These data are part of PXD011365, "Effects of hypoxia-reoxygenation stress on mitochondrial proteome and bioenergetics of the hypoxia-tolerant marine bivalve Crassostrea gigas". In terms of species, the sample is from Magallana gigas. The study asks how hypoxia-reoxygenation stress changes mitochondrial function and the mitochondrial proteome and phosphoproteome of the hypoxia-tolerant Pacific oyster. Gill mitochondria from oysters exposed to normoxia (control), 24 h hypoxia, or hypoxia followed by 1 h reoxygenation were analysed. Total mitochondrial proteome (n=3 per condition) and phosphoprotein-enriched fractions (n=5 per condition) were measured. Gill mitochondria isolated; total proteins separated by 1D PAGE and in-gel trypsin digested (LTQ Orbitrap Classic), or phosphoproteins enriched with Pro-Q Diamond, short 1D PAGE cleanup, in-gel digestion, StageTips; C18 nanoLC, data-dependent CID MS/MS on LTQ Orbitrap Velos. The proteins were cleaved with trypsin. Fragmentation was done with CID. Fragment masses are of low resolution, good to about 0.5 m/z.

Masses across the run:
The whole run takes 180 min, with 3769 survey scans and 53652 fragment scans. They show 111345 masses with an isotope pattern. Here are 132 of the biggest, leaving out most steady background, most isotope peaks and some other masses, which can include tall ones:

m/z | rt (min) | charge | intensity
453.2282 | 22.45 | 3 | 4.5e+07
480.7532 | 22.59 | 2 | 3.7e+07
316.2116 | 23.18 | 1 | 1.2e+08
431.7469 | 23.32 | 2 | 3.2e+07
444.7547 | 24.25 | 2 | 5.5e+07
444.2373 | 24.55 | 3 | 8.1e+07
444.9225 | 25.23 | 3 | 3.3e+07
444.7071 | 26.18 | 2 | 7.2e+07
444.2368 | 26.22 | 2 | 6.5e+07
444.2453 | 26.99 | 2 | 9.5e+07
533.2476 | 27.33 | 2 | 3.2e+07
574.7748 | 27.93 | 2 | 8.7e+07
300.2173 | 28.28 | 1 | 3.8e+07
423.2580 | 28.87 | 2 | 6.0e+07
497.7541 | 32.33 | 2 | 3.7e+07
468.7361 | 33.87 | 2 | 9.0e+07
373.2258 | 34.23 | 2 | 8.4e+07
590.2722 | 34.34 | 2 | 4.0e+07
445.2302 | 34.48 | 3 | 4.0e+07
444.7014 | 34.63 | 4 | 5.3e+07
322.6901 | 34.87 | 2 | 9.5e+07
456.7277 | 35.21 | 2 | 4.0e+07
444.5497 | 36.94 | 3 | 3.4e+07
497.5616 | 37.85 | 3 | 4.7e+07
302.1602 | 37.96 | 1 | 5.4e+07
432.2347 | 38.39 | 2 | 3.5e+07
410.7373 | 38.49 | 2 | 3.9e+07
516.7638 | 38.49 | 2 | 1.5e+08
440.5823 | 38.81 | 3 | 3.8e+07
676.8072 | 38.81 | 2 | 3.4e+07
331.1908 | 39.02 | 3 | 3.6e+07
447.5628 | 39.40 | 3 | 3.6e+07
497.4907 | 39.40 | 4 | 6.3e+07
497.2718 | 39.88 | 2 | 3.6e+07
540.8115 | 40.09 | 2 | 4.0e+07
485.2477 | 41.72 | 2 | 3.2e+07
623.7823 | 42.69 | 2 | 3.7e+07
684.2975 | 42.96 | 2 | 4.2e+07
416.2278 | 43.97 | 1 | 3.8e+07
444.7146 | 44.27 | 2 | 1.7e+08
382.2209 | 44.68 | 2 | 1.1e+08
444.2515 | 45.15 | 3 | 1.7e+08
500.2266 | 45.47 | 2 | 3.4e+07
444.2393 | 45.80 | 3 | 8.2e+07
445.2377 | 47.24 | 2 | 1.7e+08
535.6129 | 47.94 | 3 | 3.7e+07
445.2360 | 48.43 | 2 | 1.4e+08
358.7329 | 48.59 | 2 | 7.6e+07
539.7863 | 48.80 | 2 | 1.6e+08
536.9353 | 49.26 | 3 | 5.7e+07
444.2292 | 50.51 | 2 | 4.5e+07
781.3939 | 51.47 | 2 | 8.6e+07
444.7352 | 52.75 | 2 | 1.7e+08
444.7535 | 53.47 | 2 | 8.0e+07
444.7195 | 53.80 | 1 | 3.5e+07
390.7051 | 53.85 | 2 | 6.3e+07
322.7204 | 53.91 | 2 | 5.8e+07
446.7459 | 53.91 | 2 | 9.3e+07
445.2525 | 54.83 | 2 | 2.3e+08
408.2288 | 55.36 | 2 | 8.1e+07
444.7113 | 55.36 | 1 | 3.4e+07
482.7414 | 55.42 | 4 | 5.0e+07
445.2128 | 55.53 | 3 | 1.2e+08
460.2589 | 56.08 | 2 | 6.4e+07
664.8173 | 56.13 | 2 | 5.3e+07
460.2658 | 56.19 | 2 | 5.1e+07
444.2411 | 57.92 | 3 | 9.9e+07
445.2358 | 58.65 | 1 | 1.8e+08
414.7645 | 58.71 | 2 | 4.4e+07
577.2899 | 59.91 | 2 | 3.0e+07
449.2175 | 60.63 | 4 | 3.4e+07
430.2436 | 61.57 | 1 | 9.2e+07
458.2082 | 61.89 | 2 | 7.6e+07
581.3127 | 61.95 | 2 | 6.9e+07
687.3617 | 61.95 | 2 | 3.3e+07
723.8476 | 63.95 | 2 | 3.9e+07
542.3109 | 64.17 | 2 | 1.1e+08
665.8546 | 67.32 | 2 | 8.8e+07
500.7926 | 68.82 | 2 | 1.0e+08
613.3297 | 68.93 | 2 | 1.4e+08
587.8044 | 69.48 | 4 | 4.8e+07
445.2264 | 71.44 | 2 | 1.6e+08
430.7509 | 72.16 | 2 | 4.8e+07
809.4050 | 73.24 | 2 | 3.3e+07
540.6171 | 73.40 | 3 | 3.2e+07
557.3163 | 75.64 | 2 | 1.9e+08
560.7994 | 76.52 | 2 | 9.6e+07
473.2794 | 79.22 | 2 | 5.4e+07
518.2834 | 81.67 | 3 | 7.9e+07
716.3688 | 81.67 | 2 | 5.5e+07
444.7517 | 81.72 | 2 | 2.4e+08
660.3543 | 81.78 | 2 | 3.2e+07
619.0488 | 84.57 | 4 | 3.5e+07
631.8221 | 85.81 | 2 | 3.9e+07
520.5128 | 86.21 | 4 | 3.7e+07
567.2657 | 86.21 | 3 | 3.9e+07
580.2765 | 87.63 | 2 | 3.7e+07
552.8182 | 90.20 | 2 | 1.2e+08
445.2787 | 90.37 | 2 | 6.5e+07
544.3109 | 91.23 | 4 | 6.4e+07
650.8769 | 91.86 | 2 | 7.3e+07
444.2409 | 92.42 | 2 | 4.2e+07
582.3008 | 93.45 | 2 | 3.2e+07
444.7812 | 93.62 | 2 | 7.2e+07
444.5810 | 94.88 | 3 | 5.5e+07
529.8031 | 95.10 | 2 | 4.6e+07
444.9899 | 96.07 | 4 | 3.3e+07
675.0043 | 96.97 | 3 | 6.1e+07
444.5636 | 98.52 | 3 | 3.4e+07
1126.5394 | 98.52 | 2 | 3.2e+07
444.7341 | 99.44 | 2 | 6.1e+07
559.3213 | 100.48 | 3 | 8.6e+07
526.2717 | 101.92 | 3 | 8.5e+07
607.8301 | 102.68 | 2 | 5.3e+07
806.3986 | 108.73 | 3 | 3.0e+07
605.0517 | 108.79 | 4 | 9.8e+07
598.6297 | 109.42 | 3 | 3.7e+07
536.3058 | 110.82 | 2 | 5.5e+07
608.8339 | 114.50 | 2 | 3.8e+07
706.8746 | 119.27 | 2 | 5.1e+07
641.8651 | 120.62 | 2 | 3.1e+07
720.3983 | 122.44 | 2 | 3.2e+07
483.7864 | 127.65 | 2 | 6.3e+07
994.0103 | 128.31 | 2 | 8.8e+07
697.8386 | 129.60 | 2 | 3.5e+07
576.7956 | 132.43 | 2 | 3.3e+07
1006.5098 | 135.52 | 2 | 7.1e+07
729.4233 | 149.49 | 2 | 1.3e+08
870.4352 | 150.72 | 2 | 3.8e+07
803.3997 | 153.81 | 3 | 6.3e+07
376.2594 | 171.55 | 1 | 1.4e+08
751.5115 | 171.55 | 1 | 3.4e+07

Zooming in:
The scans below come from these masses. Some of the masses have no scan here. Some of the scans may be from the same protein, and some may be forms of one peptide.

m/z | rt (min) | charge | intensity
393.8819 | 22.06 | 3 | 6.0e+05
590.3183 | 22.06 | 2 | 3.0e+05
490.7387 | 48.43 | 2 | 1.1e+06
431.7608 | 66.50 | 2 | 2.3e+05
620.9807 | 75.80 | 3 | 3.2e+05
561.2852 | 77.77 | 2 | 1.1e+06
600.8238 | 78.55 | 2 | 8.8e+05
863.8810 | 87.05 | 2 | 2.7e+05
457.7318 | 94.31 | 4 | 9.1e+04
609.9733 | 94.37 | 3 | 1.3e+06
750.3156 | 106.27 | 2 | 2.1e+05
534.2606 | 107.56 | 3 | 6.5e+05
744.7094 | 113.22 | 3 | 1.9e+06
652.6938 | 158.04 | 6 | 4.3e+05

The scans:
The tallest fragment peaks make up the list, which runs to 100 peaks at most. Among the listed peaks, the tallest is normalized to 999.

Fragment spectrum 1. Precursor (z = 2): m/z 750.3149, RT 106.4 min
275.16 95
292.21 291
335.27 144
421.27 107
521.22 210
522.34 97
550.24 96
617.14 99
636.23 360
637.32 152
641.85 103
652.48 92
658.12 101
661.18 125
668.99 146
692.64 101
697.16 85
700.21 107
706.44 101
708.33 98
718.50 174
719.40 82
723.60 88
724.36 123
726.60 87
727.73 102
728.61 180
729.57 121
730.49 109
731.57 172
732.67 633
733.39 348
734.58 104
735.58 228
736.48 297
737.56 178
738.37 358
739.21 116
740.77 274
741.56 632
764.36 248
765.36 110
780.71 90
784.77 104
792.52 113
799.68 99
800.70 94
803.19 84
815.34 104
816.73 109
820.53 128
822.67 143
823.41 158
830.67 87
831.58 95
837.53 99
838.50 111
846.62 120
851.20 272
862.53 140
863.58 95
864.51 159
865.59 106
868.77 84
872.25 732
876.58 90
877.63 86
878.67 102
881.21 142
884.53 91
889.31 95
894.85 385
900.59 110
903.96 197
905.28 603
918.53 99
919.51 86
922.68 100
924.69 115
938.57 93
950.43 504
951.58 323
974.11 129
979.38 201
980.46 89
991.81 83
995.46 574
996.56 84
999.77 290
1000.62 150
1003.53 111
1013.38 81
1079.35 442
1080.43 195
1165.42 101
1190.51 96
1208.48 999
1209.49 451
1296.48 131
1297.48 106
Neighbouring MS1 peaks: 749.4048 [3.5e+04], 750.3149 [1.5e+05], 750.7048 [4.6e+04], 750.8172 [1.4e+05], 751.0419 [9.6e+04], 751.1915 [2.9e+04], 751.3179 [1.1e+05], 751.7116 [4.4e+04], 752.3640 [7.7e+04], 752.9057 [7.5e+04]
Annotation: 275.16 b2-17; 292.21 b2; 335.27 y3; 421.27 b3; 521.22 y4; 522.34 y4 M+1; 550.24 b4; 636.23 y5; 637.32 y5 M+1; 741.56 parent-18^2+; 764.36 y6; 765.36 y6 M+1; 950.43 y7; 951.58 y7 M+1; 979.38 b7; 980.46 b7 M+1; 1079.35 y8; 1080.43 y8 M+1; 1165.42 b8; 1190.51 y9-18; 1208.48 y9; 1209.49 y9 M+1; 1296.48 b9; 1297.48 b9 M+1
Top candidate: YQEEWQDWMGK
Estimated confidence: confident, 99%
From: Transcription factor A, mitochondrial (A0A8W8JSA6, Magallana gigas)

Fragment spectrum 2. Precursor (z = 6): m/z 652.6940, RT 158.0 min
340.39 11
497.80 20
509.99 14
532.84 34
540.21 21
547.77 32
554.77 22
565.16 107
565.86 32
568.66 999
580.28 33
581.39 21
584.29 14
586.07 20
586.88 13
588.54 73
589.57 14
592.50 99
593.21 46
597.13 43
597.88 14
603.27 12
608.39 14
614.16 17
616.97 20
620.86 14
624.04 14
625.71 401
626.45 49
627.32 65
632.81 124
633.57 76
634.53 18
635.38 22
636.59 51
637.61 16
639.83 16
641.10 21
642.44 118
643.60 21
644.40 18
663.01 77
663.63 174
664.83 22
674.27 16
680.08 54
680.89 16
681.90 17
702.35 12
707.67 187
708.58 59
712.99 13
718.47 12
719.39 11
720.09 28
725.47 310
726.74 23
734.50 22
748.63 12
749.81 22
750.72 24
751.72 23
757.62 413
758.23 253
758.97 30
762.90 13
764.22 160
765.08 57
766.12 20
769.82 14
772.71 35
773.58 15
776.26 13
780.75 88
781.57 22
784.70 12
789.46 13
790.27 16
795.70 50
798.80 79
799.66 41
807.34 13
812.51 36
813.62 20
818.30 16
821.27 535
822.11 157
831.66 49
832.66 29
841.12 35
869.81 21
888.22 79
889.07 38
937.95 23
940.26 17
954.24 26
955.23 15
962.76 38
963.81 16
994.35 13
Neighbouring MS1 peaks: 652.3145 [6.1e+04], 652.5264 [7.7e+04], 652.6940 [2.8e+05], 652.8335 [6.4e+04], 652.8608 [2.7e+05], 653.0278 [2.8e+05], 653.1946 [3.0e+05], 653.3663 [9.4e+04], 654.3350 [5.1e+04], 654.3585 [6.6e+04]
Annotation: 565.16 b5; 625.71 b11^2+; 707.67 b12^2+; 757.62 y19^3+; 764.22 b7 or b13^2+; 821.27 b14^2+
Top candidate: LLLKPAKEEEVYLNPWIVIYHDVVSDKEIDTIK via the M+1 peak
Estimated confidence: probable, 95%
From: procollagen-proline 4-dioxygenase (A0A8W8ILA0, Magallana gigas)

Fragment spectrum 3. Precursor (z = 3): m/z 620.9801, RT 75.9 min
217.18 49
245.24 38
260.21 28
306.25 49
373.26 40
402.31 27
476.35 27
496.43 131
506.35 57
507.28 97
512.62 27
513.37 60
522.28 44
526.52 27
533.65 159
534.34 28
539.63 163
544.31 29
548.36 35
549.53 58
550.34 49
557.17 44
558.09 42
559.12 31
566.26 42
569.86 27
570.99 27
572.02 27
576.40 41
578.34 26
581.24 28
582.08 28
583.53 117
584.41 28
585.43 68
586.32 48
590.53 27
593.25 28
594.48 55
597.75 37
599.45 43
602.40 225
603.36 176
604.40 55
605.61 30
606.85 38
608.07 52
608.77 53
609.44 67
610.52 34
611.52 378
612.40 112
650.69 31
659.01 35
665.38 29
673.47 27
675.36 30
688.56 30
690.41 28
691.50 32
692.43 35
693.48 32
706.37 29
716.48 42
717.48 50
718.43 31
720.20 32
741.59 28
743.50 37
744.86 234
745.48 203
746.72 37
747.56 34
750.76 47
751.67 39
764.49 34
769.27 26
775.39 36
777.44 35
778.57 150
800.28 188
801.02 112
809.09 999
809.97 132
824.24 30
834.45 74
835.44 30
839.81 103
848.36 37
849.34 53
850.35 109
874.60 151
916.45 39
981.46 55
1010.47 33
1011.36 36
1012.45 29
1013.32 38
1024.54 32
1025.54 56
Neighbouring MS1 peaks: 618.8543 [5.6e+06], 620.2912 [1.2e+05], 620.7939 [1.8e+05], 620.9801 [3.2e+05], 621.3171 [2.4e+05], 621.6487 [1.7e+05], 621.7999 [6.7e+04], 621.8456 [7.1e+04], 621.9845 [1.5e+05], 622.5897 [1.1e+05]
Annotation: none made
Top candidate: unknown

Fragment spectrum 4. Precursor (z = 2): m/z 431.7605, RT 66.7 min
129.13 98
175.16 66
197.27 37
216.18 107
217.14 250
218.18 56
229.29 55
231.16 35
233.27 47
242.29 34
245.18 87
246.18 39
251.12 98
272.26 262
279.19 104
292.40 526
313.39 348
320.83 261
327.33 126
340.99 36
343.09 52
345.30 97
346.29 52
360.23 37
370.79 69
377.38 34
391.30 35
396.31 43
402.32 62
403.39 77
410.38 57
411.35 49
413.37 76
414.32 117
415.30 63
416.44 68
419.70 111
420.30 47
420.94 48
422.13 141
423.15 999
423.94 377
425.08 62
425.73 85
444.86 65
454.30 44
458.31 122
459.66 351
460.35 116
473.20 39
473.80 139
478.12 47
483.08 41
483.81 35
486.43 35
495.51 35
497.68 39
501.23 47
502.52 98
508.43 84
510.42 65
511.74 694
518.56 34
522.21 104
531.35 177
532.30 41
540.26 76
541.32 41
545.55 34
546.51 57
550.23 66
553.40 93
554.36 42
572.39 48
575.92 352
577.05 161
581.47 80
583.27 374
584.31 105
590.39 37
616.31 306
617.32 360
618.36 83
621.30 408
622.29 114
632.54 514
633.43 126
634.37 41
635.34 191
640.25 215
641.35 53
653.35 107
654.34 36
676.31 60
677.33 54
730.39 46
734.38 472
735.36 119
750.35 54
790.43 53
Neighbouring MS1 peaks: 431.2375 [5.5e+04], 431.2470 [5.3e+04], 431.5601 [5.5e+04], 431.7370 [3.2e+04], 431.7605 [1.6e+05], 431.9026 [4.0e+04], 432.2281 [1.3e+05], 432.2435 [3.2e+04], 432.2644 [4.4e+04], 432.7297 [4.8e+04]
Annotation: none made
Top candidate: none found

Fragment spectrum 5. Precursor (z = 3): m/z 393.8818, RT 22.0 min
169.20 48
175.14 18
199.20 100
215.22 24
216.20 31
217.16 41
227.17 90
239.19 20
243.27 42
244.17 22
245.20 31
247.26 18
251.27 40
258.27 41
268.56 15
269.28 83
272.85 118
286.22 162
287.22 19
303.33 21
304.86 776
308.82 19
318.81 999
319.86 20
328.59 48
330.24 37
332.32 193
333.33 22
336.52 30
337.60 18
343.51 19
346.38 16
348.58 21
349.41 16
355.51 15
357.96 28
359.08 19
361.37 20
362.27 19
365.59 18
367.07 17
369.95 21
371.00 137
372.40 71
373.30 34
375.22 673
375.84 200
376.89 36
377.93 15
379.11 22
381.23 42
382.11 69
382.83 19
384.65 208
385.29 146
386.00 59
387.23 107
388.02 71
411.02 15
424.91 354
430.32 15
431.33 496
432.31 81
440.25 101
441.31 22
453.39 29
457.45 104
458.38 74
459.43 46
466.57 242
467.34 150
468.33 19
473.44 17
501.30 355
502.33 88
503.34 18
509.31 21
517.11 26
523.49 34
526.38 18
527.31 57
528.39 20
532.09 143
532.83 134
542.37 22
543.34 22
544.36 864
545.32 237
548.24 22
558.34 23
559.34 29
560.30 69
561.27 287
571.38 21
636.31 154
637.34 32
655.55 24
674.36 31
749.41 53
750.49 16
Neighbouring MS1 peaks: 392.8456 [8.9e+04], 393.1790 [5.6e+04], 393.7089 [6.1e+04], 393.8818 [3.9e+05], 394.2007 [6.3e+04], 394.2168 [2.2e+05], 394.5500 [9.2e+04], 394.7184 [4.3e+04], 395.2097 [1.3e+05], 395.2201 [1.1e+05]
Annotation: 269.28 b5^2+; 272.85 y5^2+; 318.81 b6^2+; 332.32 y3; 371.00 y7^2+; 375.22 b7^2+; 424.91 b8^2+; 431.33 y4; 432.31 y4 M+1; 440.25 b4; 441.31 b4 M+1; 544.36 y5; 545.32 y5 M+1; 636.31 b6; 637.34 b6 M+1; 749.41 b7; 750.49 b7 M+1
Top candidate: HAAC(+57.02)PVLVGQK
Estimated confidence: confident, 99%
From: procollagen-proline 4-dioxygenase (A0A8W8ILA0, Magallana gigas)

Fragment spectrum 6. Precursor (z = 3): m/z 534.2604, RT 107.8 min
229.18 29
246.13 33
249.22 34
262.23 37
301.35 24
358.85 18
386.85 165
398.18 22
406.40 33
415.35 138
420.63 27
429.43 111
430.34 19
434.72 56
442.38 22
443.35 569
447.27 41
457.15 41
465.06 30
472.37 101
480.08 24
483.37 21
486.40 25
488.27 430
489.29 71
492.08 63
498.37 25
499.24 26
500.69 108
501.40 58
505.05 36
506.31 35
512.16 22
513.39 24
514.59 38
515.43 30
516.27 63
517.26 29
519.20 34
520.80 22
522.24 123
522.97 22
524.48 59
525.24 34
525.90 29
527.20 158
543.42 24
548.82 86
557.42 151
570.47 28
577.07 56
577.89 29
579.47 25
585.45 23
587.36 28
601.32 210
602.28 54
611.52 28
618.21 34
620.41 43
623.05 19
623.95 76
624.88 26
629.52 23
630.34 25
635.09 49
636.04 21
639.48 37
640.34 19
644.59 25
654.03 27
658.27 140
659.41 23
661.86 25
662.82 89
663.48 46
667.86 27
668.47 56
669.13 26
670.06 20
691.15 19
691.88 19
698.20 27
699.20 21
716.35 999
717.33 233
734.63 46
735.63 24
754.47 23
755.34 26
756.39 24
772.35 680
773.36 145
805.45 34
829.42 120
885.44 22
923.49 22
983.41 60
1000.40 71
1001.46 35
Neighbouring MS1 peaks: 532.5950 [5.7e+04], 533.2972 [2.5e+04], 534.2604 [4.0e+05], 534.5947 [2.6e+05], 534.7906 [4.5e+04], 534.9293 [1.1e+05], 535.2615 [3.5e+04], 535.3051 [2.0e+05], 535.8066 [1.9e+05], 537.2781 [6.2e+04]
Annotation: 262.23 y2; 386.85 b6^2+; 398.18 b3; 415.35 y7^2+; 443.35 b7^2+; 472.37 y8^2+; 488.27 y4; 489.29 y4 M+1; 500.69 b8^2+; 527.20 b4; 557.42 b9^2+; 601.32 y5; 658.27 b5; 659.41 b5 M+1; 716.35 y6; 717.33 y6 M+1; 772.35 b6; 773.36 b6 M+1; 829.42 y7; 885.44 b7; 1000.40 b8; 1001.46 b8 M+1
Top candidate: HFLEMNIDLPEDK
Estimated confidence: confident, 99%
From: Reticulon-like protein (A0A8W8I7Z2, Magallana gigas)

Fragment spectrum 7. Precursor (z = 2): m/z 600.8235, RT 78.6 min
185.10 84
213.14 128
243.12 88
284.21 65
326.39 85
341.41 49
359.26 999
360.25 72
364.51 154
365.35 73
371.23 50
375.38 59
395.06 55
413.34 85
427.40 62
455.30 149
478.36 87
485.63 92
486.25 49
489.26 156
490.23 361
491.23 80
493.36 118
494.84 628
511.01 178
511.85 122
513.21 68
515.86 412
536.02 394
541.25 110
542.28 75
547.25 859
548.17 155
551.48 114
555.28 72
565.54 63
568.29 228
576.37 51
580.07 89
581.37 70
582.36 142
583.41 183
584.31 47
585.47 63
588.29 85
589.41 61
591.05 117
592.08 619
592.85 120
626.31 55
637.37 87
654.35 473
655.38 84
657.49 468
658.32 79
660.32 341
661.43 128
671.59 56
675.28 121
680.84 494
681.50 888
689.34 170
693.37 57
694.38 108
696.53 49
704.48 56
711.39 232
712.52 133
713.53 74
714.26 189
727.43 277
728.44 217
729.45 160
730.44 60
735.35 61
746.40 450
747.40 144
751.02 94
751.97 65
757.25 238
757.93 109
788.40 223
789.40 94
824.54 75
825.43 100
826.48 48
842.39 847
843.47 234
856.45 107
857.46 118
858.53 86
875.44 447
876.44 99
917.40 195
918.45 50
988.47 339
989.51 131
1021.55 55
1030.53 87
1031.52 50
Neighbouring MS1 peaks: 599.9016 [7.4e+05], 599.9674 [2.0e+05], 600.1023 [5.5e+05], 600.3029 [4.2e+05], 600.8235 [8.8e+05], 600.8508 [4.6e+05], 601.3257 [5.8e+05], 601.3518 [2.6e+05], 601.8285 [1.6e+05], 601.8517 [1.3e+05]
Annotation: 284.21 b3; 359.26 y3; 360.25 y3 M+1; 413.34 b4; 490.23 y4; 491.23 y4 M+1; 515.86 y9^2+; 541.25 b5; 547.25 y5; 548.17 y5 M+1; 551.48 y10^2+; 592.08 parent-18^2+; 637.37 b6-17; 654.35 b6; 655.38 b6 M+1; 660.32 y6; 661.43 y6 M+1; 693.37 b7-18; 694.38 b7-17; 711.39 b7; 712.52 b7 M+1; 788.40 y7; 789.40 y7 M+1; 824.54 b8-18; 825.43 b8-17; 826.48 b8-17 M+1; 842.39 b8; 843.47 b8 M+1; 917.40 y8; 918.45 y8 M+1; 1030.53 y9; 1031.52 y9 M+1
Top candidate: VALEQLGMPSR
Estimated confidence: confident, 99%
From: Transcription factor A, mitochondrial (A0A8W8JSA6, Magallana gigas)

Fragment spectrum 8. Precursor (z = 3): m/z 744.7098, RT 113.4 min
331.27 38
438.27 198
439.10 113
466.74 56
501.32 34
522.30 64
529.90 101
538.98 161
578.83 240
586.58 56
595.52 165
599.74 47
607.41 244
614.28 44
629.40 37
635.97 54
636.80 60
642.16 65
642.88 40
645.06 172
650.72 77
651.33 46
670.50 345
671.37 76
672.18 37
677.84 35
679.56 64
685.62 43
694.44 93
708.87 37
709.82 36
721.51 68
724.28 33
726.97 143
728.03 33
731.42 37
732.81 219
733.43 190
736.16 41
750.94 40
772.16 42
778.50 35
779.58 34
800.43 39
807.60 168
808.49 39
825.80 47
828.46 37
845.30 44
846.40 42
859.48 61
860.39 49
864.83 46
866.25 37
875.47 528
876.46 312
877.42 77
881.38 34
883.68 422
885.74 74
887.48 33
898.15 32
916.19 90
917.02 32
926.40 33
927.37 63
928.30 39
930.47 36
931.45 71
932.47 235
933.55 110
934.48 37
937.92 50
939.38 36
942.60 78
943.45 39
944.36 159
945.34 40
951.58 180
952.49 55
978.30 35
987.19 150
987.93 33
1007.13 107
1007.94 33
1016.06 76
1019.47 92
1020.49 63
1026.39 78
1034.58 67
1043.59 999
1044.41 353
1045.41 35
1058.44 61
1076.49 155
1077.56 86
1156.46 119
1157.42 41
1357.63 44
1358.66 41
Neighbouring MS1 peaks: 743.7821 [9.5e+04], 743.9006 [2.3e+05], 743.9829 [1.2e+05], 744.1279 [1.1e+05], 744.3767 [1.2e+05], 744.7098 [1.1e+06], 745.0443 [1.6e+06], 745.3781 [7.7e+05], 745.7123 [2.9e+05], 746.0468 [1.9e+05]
Annotation: none made
Top candidate: unknown

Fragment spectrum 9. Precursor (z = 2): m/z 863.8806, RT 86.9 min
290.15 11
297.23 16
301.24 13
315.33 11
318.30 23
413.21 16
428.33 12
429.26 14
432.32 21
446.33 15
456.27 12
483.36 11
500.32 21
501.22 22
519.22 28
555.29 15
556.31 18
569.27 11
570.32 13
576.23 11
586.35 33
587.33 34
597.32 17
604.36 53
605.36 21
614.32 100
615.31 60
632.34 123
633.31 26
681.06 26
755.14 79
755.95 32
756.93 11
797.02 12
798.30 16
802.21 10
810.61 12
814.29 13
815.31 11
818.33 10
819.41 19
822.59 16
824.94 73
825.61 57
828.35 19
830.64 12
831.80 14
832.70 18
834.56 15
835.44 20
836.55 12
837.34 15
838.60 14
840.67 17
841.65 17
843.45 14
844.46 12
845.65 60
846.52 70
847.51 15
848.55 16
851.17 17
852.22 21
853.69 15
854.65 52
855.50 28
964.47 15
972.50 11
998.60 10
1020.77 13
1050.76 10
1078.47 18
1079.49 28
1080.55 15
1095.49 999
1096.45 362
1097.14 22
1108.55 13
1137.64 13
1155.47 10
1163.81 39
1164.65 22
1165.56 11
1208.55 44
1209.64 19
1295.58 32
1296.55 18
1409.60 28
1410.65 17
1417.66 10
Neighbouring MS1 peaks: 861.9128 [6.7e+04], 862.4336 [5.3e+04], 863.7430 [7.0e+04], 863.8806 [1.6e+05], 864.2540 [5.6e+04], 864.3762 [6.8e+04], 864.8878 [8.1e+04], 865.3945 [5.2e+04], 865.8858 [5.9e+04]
Annotation: 318.30 b2; 432.32 b3; 501.22 b4-18; 519.22 b4; 604.36 a5; 614.32 b5-18; 632.34 b5; 633.31 b5 M+1; 1095.49 y9; 1096.45 y9 M+1; 1208.55 y10; 1209.64 y10 M+1; 1295.58 y11; 1296.55 y11 M+1; 1409.60 y12; 1410.65 y12 M+1
Top candidate: MWNSLPENEANMYK
Estimated confidence: confident, 99%
From: Transcription factor A, mitochondrial (A0A8W8JSA6, Magallana gigas)

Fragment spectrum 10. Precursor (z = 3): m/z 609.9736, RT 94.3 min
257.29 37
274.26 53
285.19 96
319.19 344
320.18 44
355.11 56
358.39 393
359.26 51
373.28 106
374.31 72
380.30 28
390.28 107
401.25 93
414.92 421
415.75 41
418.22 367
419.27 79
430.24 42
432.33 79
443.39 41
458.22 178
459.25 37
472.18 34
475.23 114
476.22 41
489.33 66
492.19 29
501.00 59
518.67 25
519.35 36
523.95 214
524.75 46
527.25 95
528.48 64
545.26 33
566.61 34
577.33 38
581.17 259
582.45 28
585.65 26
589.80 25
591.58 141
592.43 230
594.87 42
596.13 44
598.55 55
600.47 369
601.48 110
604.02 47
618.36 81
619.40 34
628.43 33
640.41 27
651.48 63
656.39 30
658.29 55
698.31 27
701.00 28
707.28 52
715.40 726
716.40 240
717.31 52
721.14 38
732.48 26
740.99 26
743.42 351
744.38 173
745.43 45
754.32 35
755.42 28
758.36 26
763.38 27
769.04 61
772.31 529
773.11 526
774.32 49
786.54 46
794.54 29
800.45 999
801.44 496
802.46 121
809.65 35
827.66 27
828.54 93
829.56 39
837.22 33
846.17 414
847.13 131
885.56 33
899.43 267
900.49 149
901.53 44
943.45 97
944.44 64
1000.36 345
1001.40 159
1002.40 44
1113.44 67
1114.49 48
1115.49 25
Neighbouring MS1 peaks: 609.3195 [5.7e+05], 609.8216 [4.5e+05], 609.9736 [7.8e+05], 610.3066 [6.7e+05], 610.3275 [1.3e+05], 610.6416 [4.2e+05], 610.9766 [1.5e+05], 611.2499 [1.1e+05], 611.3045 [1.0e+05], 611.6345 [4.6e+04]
Compared with scan 6, the neutral mass is about 227.14 Da heavier. Recurring here: scan 6's b4, b5 and b8. Shifted by that mass: scan 6's y2 to 489.33 (y4 here), y4 to 715.40 (y6 here), y5 to 828.54 (y7 here), y6 to 943.45 (y8 here).
Annotation: 285.19 b2; 358.39 y6^2+; 414.92 y7^2+; 489.33 y4; 527.25 b4; 618.36 y5; 619.40 y5 M+1; 658.29 b5; 715.40 y6; 716.40 y6 M+1; 772.31 b6 or y13^2+; 828.54 y7; 829.56 y7 M+1; 846.17 y14^2+; 943.45 y8; 944.44 y8 M+1; 1000.36 b8; 1001.40 b8 M+1; 1113.44 b9; 1114.49 b9 M+1
Top candidate: HFLEMNIDLPEDKAR
Estimated confidence: confident, 99%
From: Reticulon-like protein (A0A8W8I7Z2, Magallana gigas)

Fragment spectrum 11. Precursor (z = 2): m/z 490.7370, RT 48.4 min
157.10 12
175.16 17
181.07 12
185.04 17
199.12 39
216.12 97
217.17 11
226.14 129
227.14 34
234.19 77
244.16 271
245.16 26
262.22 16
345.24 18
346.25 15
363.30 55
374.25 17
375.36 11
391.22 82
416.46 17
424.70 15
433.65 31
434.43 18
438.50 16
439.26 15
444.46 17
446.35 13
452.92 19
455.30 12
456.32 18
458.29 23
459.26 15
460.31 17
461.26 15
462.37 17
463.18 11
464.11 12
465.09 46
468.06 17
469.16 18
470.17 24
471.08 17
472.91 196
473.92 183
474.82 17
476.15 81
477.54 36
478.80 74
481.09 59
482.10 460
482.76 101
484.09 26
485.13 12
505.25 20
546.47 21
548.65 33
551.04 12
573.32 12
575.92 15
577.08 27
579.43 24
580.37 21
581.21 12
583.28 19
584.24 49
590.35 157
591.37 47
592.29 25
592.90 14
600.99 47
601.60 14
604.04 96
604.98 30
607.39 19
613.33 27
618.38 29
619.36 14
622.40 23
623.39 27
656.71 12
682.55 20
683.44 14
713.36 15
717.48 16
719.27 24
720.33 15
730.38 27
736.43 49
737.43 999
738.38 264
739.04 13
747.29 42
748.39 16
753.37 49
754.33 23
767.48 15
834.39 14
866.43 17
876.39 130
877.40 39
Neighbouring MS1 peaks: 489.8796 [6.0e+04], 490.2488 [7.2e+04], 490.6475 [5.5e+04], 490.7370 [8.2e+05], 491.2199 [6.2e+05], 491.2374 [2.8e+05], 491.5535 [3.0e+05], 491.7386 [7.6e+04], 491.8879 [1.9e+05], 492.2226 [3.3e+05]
Annotation: 216.12 a2; 226.14 b2-18; 234.19 y2; 244.16 b2; 391.22 b3; 458.29 y4-18; 476.15 y4; 482.10 parent-18^2+; 590.35 y5; 591.37 y5 M+1; 618.38 b5; 619.36 b5 M+1; 730.38 b6-17; 737.43 y6; 738.38 y6 M+1; 747.29 b6; 748.39 b6 M+1
Top candidate: NEFNLESK
Estimated confidence: confident, 99%
From: Ras-related protein Rab-11A (A0A8W8P296, Magallana gigas)

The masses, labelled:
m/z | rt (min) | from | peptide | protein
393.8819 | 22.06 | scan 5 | HAAC(+57.02)PVLVGQK | procollagen-proline 4-dioxygenase (A0A8W8ILA0)
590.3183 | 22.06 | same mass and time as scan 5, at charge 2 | HAAC(+57.02)PVLVGQK | procollagen-proline 4-dioxygenase (A0A8W8ILA0)
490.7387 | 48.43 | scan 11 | NEFNLESK | Ras-related protein Rab-11A (A0A8W8P296)
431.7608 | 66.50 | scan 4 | unknown | -
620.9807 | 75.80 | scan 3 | unknown | -
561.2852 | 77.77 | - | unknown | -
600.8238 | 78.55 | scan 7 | VALEQLGMPSR | Transcription factor A, mitochondrial (A0A8W8JSA6)
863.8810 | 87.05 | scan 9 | MWNSLPENEANMYK | Transcription factor A, mitochondrial (A0A8W8JSA6)
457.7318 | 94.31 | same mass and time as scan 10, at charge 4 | HFLEMNIDLPEDKAR | Reticulon-like protein (A0A8W8I7Z2)
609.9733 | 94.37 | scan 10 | HFLEMNIDLPEDKAR | Reticulon-like protein (A0A8W8I7Z2)
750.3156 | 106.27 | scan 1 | YQEEWQDWMGK | Transcription factor A, mitochondrial (A0A8W8JSA6)
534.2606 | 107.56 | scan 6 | HFLEMNIDLPEDK | Reticulon-like protein (A0A8W8I7Z2)
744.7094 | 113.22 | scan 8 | unknown | -
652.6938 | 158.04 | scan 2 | LLLKPAKEEEVYLNPWIVIYHDVVSDKEIDTIK via the M+1 peak | procollagen-proline 4-dioxygenase (A0A8W8ILA0)

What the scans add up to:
- Scans 1, 7 and 9: 3 peptides of Transcription factor A, mitochondrial (A0A8W8JSA6, Magallana gigas). These scans cover residues 7-20, 168-178 and 228-238 of its 292 residues.
- Scans 2 and 5: 2 peptides of procollagen-proline 4-dioxygenase (A0A8W8ILA0, Magallana gigas). These scans cover residues 396-428 and 596-606 of its 630 residues.
- Scans 6 and 10: 2 peptides of Reticulon-like protein (A0A8W8I7Z2, Magallana gigas). These scans cover residues 257-271 of its 376 residues.